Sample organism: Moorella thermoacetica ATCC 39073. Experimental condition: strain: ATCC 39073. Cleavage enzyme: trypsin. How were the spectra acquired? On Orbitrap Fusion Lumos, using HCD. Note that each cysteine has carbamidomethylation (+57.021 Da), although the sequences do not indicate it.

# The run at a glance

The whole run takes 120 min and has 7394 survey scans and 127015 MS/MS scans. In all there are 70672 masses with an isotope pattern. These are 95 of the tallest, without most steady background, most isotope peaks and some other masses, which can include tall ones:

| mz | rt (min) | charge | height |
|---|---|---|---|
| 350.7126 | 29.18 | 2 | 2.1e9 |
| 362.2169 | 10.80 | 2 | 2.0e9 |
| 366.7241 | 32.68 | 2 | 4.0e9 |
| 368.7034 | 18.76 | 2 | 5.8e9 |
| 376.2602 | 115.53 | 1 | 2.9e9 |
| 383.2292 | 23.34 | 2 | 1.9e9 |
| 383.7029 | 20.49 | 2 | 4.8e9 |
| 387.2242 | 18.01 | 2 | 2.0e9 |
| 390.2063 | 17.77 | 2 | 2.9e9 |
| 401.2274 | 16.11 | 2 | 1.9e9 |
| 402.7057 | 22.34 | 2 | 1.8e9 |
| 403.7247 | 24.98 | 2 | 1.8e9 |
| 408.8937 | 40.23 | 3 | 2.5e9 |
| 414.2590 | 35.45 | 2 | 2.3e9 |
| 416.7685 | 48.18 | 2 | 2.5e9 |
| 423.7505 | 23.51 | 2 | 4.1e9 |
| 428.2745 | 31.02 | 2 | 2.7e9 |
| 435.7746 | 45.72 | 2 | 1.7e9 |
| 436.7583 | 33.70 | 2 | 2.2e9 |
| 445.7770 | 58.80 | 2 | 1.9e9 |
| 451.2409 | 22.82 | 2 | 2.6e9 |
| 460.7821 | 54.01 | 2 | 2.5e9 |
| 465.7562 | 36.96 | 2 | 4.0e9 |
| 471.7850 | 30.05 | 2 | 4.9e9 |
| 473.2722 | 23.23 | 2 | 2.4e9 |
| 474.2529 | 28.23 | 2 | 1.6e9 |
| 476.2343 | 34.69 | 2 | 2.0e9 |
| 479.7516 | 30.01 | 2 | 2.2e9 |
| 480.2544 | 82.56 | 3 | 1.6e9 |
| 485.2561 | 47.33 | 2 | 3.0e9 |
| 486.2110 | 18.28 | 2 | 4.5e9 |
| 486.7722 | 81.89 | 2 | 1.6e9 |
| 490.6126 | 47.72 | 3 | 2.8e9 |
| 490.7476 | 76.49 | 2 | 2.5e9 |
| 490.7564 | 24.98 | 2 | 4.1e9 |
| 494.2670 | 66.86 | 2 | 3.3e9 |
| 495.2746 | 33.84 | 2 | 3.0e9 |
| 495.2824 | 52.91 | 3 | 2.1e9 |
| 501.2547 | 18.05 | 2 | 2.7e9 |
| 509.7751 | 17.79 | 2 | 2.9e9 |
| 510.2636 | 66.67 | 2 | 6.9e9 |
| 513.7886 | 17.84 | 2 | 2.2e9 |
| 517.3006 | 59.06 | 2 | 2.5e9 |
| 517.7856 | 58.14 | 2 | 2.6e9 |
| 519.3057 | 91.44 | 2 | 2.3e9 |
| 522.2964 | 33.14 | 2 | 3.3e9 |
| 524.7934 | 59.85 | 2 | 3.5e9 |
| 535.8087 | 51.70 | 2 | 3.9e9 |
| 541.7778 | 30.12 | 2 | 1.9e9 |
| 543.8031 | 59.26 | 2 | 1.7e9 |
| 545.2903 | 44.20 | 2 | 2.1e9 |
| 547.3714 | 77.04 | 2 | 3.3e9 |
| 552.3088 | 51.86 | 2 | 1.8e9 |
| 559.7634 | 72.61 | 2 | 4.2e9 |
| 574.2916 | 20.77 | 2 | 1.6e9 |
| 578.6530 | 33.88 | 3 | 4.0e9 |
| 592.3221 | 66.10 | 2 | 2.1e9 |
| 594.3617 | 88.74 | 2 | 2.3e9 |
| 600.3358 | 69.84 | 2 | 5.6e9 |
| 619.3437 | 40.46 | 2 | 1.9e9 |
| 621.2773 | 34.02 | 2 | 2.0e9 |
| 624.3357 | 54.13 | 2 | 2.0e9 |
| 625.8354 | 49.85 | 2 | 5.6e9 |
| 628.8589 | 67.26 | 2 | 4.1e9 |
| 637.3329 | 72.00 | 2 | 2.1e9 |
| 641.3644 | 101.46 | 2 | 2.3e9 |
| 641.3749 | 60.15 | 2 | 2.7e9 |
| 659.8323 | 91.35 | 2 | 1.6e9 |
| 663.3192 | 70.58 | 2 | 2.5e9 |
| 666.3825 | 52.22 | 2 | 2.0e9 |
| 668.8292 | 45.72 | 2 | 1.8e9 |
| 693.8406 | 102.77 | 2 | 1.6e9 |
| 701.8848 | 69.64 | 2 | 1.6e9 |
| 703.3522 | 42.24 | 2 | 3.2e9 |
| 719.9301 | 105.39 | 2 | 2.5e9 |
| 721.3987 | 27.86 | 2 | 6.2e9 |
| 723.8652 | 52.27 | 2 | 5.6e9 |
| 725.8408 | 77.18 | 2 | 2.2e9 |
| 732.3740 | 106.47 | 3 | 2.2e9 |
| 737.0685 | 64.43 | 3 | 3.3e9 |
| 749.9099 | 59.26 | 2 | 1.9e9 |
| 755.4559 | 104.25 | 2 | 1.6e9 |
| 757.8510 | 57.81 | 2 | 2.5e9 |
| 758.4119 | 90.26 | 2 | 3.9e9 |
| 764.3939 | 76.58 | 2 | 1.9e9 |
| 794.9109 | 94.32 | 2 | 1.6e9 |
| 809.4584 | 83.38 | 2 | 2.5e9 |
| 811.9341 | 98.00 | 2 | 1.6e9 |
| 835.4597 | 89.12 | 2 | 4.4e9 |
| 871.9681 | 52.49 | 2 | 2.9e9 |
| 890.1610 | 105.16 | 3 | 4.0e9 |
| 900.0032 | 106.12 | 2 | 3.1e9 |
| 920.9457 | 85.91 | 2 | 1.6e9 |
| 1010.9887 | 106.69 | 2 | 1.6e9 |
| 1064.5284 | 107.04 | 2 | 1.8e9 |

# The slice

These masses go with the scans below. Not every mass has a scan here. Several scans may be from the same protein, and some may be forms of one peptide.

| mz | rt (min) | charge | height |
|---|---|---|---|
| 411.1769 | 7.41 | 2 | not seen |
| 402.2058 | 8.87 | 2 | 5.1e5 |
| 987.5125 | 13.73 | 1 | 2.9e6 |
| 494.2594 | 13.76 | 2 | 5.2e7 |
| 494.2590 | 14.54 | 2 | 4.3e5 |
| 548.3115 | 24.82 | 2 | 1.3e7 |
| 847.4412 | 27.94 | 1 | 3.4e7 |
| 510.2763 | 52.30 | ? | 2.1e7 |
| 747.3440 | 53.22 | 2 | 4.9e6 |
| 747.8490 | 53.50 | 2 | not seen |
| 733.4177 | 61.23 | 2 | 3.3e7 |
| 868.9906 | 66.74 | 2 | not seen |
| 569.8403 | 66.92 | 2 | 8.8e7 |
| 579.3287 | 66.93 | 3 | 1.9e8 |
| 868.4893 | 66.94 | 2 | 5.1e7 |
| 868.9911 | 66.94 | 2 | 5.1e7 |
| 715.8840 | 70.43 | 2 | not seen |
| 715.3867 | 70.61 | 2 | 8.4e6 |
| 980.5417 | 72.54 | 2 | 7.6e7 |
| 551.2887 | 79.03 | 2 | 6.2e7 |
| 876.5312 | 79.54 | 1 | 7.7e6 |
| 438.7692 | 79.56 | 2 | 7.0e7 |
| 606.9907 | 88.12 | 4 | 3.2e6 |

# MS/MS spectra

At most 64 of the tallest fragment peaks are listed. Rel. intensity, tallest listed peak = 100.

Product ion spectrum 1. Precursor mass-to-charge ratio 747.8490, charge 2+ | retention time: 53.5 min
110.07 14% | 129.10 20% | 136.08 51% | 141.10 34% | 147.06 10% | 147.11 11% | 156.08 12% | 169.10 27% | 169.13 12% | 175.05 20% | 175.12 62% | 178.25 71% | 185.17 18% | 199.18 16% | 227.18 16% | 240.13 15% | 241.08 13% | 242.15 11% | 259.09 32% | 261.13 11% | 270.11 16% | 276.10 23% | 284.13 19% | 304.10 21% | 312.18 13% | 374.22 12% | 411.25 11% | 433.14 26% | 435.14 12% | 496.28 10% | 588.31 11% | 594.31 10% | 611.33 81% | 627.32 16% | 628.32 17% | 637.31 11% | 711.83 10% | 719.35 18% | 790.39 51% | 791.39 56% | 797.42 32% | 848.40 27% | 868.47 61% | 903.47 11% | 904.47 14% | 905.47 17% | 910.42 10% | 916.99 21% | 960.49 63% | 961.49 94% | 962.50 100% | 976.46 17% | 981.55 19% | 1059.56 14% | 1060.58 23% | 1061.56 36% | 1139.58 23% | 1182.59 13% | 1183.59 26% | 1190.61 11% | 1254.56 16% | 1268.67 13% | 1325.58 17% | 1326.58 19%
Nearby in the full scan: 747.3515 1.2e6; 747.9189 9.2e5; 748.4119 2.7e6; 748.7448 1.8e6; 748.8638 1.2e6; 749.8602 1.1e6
Best candidate: APADYQEMVDQAR with an M+1 precursor, high, 90%
Labelled peaks:
175.12 → y1
374.22 → y3
588.31 → y5
719.35 → y6
848.40 → y7
976.46 → y8
1254.56 → y10
1325.58 → y11
711.83 → y12²⁺
169.10 → b2
240.13 → b3
141.10 → a2
136.08 → immonium Y
1326.58 → y11 isotope

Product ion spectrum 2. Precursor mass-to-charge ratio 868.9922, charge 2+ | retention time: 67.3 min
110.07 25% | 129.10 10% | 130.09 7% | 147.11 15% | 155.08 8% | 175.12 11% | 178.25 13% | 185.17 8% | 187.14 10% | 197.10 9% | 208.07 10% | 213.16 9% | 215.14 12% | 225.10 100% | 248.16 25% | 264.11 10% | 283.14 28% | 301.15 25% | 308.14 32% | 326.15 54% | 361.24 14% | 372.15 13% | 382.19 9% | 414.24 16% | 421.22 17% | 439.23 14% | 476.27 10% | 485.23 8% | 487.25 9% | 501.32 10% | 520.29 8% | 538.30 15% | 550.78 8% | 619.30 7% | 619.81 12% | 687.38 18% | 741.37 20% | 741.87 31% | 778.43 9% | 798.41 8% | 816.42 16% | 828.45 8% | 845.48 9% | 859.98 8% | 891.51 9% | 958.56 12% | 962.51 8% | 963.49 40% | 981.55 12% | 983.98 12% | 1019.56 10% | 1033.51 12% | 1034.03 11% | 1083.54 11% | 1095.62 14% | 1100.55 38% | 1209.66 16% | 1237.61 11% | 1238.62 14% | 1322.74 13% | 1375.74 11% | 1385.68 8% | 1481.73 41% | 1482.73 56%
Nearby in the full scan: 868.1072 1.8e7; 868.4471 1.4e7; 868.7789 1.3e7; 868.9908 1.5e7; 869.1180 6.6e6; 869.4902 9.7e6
Best candidate: ATQILNHLQQLDLTK with an M+1 precursor, very high, 99%
Labelled peaks:
147.11 → y1
248.16 → y2
361.24 → y3
476.27 → y4
845.48 → y7
958.56 → y8
1095.62 → y9
1209.66 → y10
1322.74 → y11
301.15 → b3
414.24 → b4
778.43 → b7
891.51 → b8
1019.56 → b9
1375.74 → b12
129.10 → y1-H2O
130.09 → y1-NH3
828.45 → y7-NH3
155.08 → b2-H2O
283.14 → b3-H2O
859.98 → precursor-NH3²⁺
485.23 → int QQLD
110.07 → immonium H

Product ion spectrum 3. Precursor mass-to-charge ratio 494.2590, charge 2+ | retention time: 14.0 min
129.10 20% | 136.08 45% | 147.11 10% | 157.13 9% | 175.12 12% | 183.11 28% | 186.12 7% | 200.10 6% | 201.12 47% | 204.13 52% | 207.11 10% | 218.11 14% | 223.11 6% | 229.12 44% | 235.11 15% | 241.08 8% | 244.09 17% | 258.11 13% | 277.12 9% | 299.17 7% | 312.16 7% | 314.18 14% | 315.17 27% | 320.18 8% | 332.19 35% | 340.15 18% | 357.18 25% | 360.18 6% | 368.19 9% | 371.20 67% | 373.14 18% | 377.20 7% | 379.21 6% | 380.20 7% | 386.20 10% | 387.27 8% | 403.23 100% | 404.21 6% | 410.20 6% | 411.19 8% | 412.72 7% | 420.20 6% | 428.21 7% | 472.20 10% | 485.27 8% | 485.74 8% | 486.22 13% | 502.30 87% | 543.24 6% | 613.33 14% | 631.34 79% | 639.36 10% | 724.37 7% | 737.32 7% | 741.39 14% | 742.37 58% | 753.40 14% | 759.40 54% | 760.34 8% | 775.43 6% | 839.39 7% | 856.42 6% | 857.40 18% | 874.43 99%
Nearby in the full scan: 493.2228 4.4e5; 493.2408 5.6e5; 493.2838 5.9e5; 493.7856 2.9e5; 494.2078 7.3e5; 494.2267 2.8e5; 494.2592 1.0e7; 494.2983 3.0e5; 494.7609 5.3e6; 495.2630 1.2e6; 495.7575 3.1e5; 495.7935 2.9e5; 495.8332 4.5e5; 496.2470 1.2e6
Best candidate: LDQEVAQGK, very high, 99%
Labelled peaks:
147.11 → y1
204.13 → y2
332.19 → y3
403.23 → y4
502.30 → y5
631.34 → y6
759.40 → y7
380.20 → y7²⁺
874.43 → y8
229.12 → b2
357.18 → b3
486.22 → b4
129.10 → y1-H2O
186.12 → y2-H2O
314.18 → y3-H2O
315.17 → y3-NH3
386.20 → y4-NH3
485.27 → y5-NH3
613.33 → y6-H2O
741.39 → y7-H2O
742.37 → y7-NH3
371.20 → y7-H2O²⁺
856.42 → y8-H2O
857.40 → y8-NH3
340.15 → b3-NH3
201.12 → a2
485.74 → precursor-NH3²⁺
200.10 → int AQ
244.09 → int DQ
258.11 → int QE
299.17 → int VAQ
373.14 → int DQE
428.21 → int QEVA
472.20 → int DQEV

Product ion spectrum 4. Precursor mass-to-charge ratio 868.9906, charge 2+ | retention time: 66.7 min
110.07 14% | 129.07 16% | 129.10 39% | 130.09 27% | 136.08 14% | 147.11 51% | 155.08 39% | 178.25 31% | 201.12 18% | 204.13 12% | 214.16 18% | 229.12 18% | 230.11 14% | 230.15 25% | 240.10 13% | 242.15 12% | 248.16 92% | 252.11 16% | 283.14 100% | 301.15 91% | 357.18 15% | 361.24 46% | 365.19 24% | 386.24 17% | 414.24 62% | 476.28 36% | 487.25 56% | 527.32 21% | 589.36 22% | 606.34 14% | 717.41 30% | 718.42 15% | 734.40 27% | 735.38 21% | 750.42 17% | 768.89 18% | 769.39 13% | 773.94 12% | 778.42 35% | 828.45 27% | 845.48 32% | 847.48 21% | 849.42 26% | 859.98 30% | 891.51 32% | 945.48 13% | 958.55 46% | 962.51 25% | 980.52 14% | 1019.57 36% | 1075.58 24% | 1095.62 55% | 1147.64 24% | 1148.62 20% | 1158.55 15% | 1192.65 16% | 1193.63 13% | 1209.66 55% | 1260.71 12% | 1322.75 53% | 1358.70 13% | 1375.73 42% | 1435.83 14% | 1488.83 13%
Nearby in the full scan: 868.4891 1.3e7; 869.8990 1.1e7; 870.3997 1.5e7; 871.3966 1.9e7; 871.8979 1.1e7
Best candidate: ATQILNHLQQLDLTK with an M+1 precursor, very high, 99%
Labelled peaks:
147.11 → y1
248.16 → y2
361.24 → y3
476.28 → y4
845.48 → y7
958.55 → y8
1095.62 → y9
1209.66 → y10
1322.75 → y11
1435.83 → y12
718.42 → y12²⁺
301.15 → b3
414.24 → b4
527.32 → b5
778.42 → b7
891.51 → b8
1019.57 → b9
1260.71 → b11
1375.73 → b12
1488.83 → b13
129.10 → y1-H2O
130.09 → y1-NH3
230.15 → y2-H2O
828.45 → y7-NH3
773.94 → y13-NH3²⁺
155.08 → b2-H2O
283.14 → b3-H2O
1358.70 → b12-NH3
386.24 → a4
859.98 → precursor-NH3²⁺
201.12 → int LD-CO
214.16 → int QI-CO
229.12 → int LD
230.11 → int TQ
242.15 → int QI
252.11 → int NH
357.18 → int QLD
365.19 → int LNH
110.07 → immonium H

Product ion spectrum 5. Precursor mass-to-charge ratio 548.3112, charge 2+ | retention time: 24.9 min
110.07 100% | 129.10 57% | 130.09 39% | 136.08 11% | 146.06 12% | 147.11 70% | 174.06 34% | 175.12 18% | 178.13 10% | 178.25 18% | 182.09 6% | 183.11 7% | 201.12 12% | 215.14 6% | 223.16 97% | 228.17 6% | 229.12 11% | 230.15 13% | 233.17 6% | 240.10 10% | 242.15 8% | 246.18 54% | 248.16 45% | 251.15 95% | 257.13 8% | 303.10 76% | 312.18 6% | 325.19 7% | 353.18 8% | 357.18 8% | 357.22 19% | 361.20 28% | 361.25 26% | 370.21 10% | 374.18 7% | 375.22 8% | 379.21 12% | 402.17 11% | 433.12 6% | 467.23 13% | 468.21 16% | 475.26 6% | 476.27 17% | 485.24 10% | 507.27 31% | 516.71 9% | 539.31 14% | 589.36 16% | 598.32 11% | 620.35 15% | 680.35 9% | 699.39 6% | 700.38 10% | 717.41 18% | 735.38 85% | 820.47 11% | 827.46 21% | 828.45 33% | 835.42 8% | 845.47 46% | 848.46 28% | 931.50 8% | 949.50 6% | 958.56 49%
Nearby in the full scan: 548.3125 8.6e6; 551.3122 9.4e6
Best candidate: HLQQLDLTK, very high, 99%
Labelled peaks:
147.11 → y1
248.16 → y2
361.25 → y3
476.27 → y4
589.36 → y5
717.41 → y6
845.47 → y7
958.56 → y8
251.15 → b2
379.21 → b3
507.27 → b4
620.35 → b5
735.38 → b6
848.46 → b7
949.50 → b8
475.26 → b8²⁺
129.10 → y1-H2O
130.09 → y1-NH3
230.15 → y2-H2O
827.46 → y7-H2O
828.45 → y7-NH3
361.20 → b3-H2O
931.50 → b8-H2O
223.16 → a2
820.47 → a7
539.31 → precursor-H2O²⁺
201.12 → int LD-CO
215.14 → int LT
229.12 → int LD
242.15 → int LQ
257.13 → int QQ
357.18 → int QLD
370.21 → int LQQ
485.24 → int QQLD
110.07 → immonium H

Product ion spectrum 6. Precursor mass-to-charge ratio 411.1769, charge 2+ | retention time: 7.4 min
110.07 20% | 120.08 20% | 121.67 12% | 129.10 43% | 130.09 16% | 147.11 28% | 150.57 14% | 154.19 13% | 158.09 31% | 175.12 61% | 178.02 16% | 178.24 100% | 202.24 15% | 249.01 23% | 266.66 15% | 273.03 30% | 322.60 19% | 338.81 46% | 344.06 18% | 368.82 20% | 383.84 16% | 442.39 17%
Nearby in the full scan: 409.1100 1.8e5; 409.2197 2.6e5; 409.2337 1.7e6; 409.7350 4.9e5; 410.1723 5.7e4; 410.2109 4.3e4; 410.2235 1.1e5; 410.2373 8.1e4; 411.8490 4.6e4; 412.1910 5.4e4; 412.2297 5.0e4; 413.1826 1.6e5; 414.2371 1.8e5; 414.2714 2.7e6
Best candidate: no reliable match

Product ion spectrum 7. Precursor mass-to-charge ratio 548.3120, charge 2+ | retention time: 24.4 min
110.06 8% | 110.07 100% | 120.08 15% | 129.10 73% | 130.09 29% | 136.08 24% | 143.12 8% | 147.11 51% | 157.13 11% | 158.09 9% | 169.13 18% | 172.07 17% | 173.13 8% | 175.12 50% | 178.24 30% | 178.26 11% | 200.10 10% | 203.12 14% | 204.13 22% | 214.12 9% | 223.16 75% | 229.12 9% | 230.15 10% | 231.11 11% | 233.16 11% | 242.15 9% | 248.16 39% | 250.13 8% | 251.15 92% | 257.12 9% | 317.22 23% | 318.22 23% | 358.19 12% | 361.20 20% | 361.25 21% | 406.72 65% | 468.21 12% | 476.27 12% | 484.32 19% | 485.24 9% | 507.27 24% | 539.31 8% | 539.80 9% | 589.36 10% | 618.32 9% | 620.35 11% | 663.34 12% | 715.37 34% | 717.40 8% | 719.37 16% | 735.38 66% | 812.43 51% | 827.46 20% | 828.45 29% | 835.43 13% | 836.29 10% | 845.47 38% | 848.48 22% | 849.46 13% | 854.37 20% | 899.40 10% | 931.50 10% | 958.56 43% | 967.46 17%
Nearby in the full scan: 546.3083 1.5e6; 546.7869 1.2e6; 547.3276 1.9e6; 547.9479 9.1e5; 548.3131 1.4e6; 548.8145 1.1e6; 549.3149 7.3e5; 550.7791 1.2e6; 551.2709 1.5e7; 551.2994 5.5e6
Same precursor as scan 5 and at about the same time. Recurring here: scan 5's b7, y1, y2, y3, y4, y5, y7 and y8.
Best candidate: HLQQLDLTK, very high, 99%
Labelled peaks:
147.11 → y1
248.16 → y2
361.25 → y3
476.27 → y4
589.36 → y5
845.47 → y7
958.56 → y8
251.15 → b2
507.27 → b4
620.35 → b5
735.38 → b6
848.48 → b7
129.10 → y1-H2O
130.09 → y1-NH3
230.15 → y2-H2O
827.46 → y7-H2O
828.45 → y7-NH3
361.20 → b3-H2O
931.50 → b8-H2O
223.16 → a2
539.31 → precursor-H2O²⁺
539.80 → precursor-NH3²⁺
229.12 → int LD
242.15 → int LQ
257.12 → int QQ
110.07 → immonium H

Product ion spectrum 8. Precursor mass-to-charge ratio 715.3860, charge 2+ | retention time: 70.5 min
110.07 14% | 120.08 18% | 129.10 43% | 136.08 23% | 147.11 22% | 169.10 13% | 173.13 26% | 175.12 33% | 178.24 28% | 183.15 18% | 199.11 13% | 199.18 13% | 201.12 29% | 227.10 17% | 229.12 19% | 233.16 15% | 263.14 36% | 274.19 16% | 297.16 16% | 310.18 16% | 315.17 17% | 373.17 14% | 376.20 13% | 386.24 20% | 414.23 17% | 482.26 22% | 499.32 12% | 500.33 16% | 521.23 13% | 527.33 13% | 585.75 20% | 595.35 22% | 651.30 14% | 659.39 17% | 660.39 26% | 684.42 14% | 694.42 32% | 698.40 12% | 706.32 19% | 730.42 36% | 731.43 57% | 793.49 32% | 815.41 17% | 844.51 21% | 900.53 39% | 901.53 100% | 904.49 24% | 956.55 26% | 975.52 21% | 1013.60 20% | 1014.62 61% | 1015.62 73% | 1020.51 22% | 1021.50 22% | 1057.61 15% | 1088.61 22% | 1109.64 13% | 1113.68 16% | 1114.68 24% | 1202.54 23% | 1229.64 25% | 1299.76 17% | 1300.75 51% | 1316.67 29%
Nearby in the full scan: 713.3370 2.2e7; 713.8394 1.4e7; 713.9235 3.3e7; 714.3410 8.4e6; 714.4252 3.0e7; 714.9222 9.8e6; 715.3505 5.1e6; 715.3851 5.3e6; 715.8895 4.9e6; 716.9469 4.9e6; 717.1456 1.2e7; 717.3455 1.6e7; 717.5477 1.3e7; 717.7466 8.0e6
Best candidate: LSGDTYVVLTAYK, very high, 99%
Labelled peaks:
147.11 → y1
310.18 → y2
482.26 → y4
595.35 → y5
694.42 → y6
793.49 → y7
956.55 → y8
1057.61 → y9
1229.64 → y11
1316.67 → y12
201.12 → b2
373.17 → b4
129.10 → y1-H2O
173.13 → a2
136.08 → immonium Y

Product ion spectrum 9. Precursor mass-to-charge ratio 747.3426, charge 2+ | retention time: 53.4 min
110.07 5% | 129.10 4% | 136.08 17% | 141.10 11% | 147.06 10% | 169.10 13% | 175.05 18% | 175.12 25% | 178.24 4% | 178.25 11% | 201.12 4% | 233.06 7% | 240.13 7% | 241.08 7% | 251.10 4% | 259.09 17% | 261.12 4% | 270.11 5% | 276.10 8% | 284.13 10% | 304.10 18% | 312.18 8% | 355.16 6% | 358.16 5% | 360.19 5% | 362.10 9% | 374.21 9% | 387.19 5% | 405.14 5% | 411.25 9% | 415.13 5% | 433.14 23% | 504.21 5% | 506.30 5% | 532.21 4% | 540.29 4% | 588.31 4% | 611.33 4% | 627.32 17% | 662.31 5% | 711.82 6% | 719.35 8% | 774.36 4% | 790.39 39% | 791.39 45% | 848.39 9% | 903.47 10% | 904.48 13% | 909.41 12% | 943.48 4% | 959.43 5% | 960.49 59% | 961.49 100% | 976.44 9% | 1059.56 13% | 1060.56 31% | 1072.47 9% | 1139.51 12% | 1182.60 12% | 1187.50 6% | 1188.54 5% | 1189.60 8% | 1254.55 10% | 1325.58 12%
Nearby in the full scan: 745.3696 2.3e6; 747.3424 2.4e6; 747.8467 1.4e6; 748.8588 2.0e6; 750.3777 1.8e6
Best candidate: APADYQEMVDQAR, very high, 99%
Labelled peaks:
175.12 → y1
374.21 → y3
588.31 → y5
719.35 → y6
848.39 → y7
976.44 → y8
1139.51 → y9
1254.55 → y10
1325.58 → y11
711.82 → y12²⁺
169.10 → b2
240.13 → b3
355.16 → b4
959.43 → y8-NH3
141.10 → a2
136.08 → immonium Y

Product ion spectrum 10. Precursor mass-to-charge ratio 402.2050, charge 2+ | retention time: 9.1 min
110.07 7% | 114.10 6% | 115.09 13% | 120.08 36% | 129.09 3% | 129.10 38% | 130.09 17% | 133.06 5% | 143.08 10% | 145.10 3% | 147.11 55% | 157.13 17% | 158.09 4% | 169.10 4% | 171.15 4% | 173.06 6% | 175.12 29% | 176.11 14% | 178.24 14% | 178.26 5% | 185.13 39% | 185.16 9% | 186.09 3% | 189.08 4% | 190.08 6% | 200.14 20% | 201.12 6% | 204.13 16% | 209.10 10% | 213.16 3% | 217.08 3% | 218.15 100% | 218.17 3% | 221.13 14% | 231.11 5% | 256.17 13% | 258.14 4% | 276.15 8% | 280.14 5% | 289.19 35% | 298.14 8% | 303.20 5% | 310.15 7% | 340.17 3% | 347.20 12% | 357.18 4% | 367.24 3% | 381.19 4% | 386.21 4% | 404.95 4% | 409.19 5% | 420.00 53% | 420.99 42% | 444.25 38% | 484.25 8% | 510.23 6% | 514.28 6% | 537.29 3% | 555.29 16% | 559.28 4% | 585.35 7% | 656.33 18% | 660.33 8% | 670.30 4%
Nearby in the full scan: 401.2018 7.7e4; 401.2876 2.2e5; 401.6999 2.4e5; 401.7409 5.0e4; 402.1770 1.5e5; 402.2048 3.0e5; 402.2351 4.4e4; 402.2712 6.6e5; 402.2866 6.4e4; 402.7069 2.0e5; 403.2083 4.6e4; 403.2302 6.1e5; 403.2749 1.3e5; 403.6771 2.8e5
Best candidate: FTAHAEK, very high, 98%
Labelled peaks:
147.11 → y1
276.15 → y2
347.20 → y3
484.25 → y4
555.29 → y5
656.33 → y6
129.10 → y1-H2O
130.09 → y1-NH3
258.14 → y2-H2O
537.29 → y5-H2O
231.11 → b2-H2O
221.13 → a2
280.14 → int AHA
310.15 → int TAH
381.19 → int TAHA
409.19 → int AHAE
110.07 → immonium H
120.08 → immonium F

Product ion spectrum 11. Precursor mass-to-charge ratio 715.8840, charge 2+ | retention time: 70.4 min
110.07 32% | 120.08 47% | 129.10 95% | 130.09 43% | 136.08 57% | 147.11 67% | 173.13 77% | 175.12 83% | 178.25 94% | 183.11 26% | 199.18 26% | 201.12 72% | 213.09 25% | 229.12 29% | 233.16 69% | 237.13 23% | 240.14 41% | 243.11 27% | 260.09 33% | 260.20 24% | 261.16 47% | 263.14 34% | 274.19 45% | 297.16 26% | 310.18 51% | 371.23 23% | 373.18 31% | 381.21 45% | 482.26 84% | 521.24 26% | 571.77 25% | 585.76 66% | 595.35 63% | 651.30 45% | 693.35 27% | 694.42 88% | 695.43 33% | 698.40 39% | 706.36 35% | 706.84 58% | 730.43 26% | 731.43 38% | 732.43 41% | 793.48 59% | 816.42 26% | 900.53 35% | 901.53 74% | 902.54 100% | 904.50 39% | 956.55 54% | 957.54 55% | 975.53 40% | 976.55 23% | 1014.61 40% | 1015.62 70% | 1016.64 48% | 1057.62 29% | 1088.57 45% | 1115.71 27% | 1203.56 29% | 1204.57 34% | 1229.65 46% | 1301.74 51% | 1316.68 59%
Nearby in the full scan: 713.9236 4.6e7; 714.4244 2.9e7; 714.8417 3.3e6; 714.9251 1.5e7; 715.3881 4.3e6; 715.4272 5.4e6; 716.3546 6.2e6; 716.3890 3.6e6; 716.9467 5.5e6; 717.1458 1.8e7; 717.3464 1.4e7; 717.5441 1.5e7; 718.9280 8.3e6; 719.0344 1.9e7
Best candidate: LSGDTYVVLTAYK with an M+1 precursor, very high, 99%
Labelled peaks:
147.11 → y1
310.18 → y2
381.21 → y3
482.26 → y4
595.35 → y5
694.42 → y6
793.48 → y7
956.55 → y8
1229.65 → y11
1316.68 → y12
201.12 → b2
373.18 → b4
129.10 → y1-H2O
130.09 → y1-NH3
183.11 → b2-H2O
240.14 → b3-H2O
173.13 → a2
136.08 → immonium Y
957.54 → y8 isotope

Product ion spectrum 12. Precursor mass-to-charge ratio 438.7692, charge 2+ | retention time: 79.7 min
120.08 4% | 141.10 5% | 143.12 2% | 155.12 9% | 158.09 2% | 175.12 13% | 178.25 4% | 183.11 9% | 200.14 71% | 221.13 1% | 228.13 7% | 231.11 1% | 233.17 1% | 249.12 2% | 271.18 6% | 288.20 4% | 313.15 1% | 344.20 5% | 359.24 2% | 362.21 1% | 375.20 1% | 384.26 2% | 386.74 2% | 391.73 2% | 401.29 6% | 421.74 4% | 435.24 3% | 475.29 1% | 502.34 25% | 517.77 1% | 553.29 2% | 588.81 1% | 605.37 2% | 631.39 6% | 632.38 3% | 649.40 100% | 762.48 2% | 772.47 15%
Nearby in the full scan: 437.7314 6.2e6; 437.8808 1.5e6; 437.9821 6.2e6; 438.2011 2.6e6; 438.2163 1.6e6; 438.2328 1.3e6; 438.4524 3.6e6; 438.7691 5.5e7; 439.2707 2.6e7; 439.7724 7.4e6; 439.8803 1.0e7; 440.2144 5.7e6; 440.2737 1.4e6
Best candidate: NIFTILR, very high, 99%
Labelled peaks:
175.12 → y1
288.20 → y2
401.29 → y3
502.34 → y4
649.40 → y5
228.13 → b2
375.20 → b3
158.09 → y1-NH3
271.18 → y2-NH3
384.26 → y3-NH3
631.39 → y5-H2O
632.38 → y5-NH3
200.14 → a2
221.13 → int FT-CO
231.11 → int FT-H2O
249.12 → int FT
344.20 → int IFT-H2O
362.21 → int IFT
120.08 → immonium F

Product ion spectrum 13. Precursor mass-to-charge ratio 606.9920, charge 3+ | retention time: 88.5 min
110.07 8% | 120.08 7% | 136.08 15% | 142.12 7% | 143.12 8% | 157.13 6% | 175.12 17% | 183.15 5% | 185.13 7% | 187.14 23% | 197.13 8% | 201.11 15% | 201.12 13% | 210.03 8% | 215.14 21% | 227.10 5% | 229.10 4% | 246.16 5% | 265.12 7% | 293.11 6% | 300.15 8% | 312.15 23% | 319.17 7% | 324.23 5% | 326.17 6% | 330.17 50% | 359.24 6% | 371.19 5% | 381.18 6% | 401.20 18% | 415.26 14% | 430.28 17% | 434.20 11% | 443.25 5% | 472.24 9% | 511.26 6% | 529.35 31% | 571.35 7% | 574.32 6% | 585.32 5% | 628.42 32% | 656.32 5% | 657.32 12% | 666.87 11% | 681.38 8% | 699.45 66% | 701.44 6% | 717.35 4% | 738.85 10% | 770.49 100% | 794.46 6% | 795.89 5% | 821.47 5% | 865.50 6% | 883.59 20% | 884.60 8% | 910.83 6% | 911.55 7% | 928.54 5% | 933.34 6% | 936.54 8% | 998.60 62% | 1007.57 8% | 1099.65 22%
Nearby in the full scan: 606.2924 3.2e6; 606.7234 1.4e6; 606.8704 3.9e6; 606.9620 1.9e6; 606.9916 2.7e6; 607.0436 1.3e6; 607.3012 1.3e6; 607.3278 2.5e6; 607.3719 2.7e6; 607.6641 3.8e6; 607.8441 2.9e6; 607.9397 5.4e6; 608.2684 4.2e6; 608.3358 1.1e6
Best candidate: no confident match
Some peaks fit a peptide that may have been co-isolated: ITDIAAVVALAR, charge 2, m/z 606.87; its peaks: y1 175.12, b2 215.14, y2 246.16, b3 330.17, y3 359.24, y4 430.28, y5 529.35, y6 628.42, y7 699.45, y8 770.49, y10 998.60, y11 1099.65

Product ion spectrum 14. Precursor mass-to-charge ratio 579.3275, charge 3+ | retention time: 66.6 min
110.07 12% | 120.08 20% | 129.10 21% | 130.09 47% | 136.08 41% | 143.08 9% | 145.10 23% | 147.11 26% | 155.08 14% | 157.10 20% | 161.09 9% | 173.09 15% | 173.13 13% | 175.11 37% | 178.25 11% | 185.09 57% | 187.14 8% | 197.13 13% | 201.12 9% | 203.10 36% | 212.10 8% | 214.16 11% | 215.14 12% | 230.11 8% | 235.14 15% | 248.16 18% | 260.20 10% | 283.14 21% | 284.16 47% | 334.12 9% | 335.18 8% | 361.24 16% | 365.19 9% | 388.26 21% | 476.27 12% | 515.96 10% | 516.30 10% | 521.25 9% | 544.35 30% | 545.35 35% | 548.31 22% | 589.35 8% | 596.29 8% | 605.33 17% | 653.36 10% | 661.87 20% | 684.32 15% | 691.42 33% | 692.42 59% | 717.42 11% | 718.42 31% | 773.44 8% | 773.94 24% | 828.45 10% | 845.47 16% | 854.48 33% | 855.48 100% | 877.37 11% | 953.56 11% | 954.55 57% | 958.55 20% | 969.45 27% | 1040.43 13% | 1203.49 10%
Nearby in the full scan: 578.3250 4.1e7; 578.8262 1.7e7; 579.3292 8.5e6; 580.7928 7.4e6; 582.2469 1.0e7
Relative to scan 7, the neutral mass is about 640.35 Da heavier. Recurring here: scan 7's y1, y2, y3, y4, y5, y7 and y8.
Best candidate: ATQILNHLQQLDLTK, very high, 99%
Labelled peaks:
147.11 → y1
248.16 → y2
361.24 → y3
476.27 → y4
589.35 → y5
717.42 → y6
845.47 → y7
958.55 → y8
548.31 → y9²⁺
605.33 → y10²⁺
661.87 → y11²⁺
718.42 → y12²⁺
173.09 → b2
129.10 → y1-H2O
130.09 → y1-NH3
828.45 → y7-NH3
653.36 → y11-NH3²⁺
773.44 → y13-H2O²⁺
773.94 → y13-NH3²⁺
155.08 → b2-H2O
283.14 → b3-H2O
145.10 → a2
365.19 → int LNH
110.07 → immonium H
Probably co-isolated: TTVYFGVGAIK, charge 2, m/z 578.32; its peaks: b2 203.10, y2 260.20, y4 388.26, y6 544.35, y7 691.42, y8 854.48

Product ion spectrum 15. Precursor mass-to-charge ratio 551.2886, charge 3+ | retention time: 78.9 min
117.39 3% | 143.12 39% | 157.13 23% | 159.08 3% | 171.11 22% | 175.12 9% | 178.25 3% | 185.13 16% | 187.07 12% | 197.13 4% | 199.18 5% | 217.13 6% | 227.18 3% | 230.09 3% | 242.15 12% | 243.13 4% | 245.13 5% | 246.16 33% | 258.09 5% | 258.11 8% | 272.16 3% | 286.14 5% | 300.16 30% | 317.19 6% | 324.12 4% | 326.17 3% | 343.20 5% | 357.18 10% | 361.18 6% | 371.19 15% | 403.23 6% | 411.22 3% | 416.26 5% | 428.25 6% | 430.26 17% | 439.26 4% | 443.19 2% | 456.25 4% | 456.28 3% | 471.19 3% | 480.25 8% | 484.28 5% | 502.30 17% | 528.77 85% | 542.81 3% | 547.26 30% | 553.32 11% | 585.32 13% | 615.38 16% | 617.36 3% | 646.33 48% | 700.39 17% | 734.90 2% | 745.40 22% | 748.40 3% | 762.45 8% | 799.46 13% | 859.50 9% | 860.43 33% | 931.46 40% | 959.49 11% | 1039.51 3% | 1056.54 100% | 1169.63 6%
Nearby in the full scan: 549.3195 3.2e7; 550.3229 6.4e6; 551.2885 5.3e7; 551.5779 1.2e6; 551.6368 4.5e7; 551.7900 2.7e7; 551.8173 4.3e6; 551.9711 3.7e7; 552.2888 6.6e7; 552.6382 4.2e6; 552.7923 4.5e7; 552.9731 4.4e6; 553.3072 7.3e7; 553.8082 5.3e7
Best candidate: no reliable match
Some peaks fit a peptide that may have been co-isolated: IAGELLPCVFHVAAR, charge 3, m/z 551.64; its peaks: y1 175.12, b2 185.13, b3 242.15, y2 246.16, y3 317.19, b4 371.19, y4 416.26, b5 484.28, y5 553.32, y6 700.39, y7 799.46, y8 959.49, y9 1056.54, y10 1169.63

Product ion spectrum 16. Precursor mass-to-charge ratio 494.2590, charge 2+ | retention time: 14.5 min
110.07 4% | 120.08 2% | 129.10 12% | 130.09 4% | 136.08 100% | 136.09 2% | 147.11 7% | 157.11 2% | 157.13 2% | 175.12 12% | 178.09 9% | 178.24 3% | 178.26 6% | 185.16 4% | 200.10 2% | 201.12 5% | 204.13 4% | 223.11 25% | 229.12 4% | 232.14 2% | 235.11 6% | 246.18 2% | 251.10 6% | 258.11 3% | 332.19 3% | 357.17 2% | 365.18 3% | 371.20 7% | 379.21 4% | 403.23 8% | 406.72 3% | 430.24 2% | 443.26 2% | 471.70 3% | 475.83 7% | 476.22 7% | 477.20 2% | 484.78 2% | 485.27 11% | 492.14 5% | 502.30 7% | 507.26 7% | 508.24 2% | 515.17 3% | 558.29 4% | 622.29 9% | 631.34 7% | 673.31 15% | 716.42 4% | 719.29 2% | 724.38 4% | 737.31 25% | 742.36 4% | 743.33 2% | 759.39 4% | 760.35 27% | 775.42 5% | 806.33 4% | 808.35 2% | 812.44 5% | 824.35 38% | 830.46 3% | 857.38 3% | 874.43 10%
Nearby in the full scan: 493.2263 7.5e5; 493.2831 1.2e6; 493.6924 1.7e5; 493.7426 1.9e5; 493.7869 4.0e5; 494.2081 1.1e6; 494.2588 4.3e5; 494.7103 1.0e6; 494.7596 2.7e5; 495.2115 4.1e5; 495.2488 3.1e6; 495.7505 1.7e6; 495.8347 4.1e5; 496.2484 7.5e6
The same precursor as scan 3. The peaks in common include scan 3's y1, y2, y3, y4, y5, y6, y7 and y8.
Best candidate: LDQEVAQGK, very high, 99%
Labelled peaks:
147.11 → y1
204.13 → y2
332.19 → y3
403.23 → y4
502.30 → y5
631.34 → y6
759.39 → y7
874.43 → y8
229.12 → b2
357.17 → b3
129.10 → y1-H2O
130.09 → y1-NH3
485.27 → y5-NH3
742.36 → y7-NH3
371.20 → y7-H2O²⁺
857.38 → y8-NH3
201.12 → a2
Probably co-isolated: YSDDNM[+15.9949]VK, charge 2, m/z 494.21; its peaks: y2 246.18, b2 251.10, y4 507.26, y5 622.29, y6 737.31, y7 824.35

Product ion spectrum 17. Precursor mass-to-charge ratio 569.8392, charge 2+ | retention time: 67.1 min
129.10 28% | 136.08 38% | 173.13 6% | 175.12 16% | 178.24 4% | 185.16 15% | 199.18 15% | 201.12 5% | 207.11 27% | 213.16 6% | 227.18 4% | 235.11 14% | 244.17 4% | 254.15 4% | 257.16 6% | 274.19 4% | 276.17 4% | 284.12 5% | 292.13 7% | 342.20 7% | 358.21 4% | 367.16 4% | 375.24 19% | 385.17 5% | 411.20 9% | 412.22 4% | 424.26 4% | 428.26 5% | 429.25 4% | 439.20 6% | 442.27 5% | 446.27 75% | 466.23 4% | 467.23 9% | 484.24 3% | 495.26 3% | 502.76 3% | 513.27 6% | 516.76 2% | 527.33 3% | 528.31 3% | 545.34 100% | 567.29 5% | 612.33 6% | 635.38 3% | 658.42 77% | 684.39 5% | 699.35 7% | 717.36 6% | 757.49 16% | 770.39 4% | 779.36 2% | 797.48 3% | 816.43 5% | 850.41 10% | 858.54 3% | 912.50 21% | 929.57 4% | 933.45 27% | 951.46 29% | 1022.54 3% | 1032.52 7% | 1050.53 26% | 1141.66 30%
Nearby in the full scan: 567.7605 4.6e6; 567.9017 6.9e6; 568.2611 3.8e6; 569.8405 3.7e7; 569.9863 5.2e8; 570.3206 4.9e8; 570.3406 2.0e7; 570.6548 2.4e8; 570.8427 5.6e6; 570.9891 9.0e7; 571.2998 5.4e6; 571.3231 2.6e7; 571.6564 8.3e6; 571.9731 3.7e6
Best candidate: LIDILEPTPK, high, 90%
Labelled peaks:
244.17 → y2
442.27 → y4
684.39 → y6
797.48 → y7
912.50 → y8
227.18 → b2
342.20 → b3
129.10 → y1-H2O
424.26 → y4-H2O
199.18 → a2
Probably co-isolated: YAGFKPDATVIVATVR, charge 3, m/z 569.99; its peaks: y1 175.12, b2 235.11, y2 274.19, b3 292.13, y3 375.24, b4 439.20, y4 446.27, y5 545.34, b5 567.29, y6 658.42, y7 757.49, b8 850.41, y8 858.54, b9 951.46, b10 1050.53, y11 1141.66

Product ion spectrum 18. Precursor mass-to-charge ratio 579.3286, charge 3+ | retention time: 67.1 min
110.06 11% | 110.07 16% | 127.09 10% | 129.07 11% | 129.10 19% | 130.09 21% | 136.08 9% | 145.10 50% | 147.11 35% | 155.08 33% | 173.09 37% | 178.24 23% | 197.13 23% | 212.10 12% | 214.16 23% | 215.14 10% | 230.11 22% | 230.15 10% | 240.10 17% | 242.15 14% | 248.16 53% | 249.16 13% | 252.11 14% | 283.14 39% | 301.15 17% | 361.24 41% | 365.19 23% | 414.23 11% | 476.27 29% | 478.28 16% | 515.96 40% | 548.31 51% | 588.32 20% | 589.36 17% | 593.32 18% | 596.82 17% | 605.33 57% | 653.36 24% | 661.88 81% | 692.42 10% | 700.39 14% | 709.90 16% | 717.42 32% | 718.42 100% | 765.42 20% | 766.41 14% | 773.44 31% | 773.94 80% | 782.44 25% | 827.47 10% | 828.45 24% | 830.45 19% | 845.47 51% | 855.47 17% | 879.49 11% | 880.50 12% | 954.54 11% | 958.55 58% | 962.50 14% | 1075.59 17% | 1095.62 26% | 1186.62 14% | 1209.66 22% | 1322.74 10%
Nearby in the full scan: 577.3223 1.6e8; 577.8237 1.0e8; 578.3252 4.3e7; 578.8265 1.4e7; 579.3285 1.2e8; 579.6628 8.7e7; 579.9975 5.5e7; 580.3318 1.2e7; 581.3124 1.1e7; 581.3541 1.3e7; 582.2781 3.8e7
The same precursor as scan 14 and at about the same time. The peaks in common include scan 14's y5, y6, y7, y8, y9²⁺, y10²⁺, y11²⁺ and y12²⁺.
Best candidate: ATQILNHLQQLDLTK, very high, 99%
Labelled peaks:
147.11 → y1
248.16 → y2
361.24 → y3
476.27 → y4
589.36 → y5
717.42 → y6
845.47 → y7
958.55 → y8
1095.62 → y9
548.31 → y9²⁺
1209.66 → y10
605.33 → y10²⁺
1322.74 → y11
661.88 → y11²⁺
718.42 → y12²⁺
782.44 → y13²⁺
173.09 → b2
301.15 → b3
414.23 → b4
129.10 → y1-H2O
130.09 → y1-NH3
230.15 → y2-H2O
700.39 → y6-NH3
827.47 → y7-H2O
828.45 → y7-NH3
596.82 → y10-NH3²⁺
653.36 → y11-NH3²⁺
709.90 → y12-NH3²⁺
773.44 → y13-H2O²⁺
773.94 → y13-NH3²⁺
155.08 → b2-H2O
283.14 → b3-H2O
145.10 → a2
197.13 → int LT-H2O
212.10 → int TQ-H2O
214.16 → int QI-CO
215.14 → int LT
230.11 → int TQ
242.15 → int QI
252.11 → int NH
365.19 → int LNH
478.28 → int ILNH
110.07 → immonium H

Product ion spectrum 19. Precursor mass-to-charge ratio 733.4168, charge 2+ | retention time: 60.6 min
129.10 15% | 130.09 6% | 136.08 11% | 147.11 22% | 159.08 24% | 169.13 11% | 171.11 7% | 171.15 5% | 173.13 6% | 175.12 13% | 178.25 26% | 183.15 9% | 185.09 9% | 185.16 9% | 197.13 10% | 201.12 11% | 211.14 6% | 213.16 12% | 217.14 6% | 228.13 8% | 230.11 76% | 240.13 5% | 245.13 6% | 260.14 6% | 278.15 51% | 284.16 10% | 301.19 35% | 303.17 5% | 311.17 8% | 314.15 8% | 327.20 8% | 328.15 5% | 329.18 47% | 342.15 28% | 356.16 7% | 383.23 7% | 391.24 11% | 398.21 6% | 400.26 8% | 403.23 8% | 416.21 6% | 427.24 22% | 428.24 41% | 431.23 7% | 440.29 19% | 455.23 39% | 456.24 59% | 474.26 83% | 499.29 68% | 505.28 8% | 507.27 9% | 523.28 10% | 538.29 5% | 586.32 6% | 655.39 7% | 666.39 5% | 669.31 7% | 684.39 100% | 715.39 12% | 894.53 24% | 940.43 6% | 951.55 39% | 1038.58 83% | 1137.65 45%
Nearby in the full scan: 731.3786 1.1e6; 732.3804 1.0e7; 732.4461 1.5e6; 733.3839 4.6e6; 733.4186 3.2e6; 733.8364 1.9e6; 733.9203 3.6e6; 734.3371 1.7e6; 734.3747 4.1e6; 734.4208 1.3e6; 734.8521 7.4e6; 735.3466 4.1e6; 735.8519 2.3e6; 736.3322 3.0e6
Best candidate: TGAVVSGPIPLPTEK, very high, 99%
Labelled peaks:
147.11 → y1
474.26 → y4
684.39 → y6
894.53 → y8
951.55 → y9
1038.58 → y10
1137.65 → y11
159.08 → b2
230.11 → b3
329.18 → b4
129.10 → y1-H2O
130.09 → y1-NH3
666.39 → y6-H2O
311.17 → b4-H2O
301.19 → a4
171.11 → int AV
183.15 → int PI-CO
211.14 → int PI
228.13 → int GAV
327.20 → int GAVV
328.15 → int PTE
538.29 → int PLPTE

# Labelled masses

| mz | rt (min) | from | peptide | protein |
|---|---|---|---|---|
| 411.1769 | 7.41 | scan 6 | unassigned | - |
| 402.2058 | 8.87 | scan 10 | FTAHAEK | DUF4258 domain-containing protein (Q2RG25) |
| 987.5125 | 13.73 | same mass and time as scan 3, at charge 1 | LDQEVAQGK | Uncharacterized protein (Q2RJR4) |
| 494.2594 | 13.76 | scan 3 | LDQEVAQGK | Uncharacterized protein (Q2RJR4) |
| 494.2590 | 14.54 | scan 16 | LDQEVAQGK | Uncharacterized protein (Q2RJR4) |
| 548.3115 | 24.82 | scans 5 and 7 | HLQQLDLTK | Uncharacterized protein (Q2RJR4) |
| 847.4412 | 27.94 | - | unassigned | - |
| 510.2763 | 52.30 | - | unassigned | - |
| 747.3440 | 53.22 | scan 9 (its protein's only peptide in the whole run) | APADYQEMVDQAR | Protein TusB (Q2RLC3) (rests on one peptide) |
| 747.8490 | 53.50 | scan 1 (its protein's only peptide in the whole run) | APADYQEMVDQAR with an M+1 precursor | Protein TusB (Q2RLC3) (rests on one peptide) |
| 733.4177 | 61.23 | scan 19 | TGAVVSGPIPLPTEK | rpsJ |
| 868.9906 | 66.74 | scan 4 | ATQILNHLQQLDLTK with an M+1 precursor | Uncharacterized protein (Q2RJR4) |
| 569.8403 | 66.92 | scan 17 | LIDILEPTPK | rpsJ |
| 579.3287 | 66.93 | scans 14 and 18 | ATQILNHLQQLDLTK | Uncharacterized protein (Q2RJR4) |
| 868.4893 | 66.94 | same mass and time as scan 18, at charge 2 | ATQILNHLQQLDLTK | Uncharacterized protein (Q2RJR4) |
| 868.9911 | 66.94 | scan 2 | ATQILNHLQQLDLTK with an M+1 precursor | Uncharacterized protein (Q2RJR4) |
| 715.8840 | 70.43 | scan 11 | LSGDTYVVLTAYK with an M+1 precursor | DUF4258 domain-containing protein (Q2RG25) |
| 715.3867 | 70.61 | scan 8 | LSGDTYVVLTAYK | DUF4258 domain-containing protein (Q2RG25) |
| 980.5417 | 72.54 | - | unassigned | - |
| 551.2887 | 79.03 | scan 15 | unassigned | - |
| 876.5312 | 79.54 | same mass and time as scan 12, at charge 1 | NIFTILR | rpsJ |
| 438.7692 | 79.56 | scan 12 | NIFTILR | rpsJ |
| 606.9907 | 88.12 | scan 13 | unassigned | - |

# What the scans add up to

- Scans 2, 3, 4, 5, 7, 14, 16 and 18: 3 peptides of Uncharacterized protein (Moth_1011, Q2RJR4). These scans cover residues 169-177 and 183-197 of its 203 residues.
- Scans 8, 10 and 11: 2 peptides of DUF4258 domain-containing protein (Moth_2327, Q2RG25). These scans cover residues 5-11 and 62-74 of its 85 residues.
- Scans 12, 17 and 19: 3 peptides of Small ribosomal subunit protein uS10 (rpsJ, Q2RFP6). These scans cover residues 32-53 and 73-82 of its 102 residues.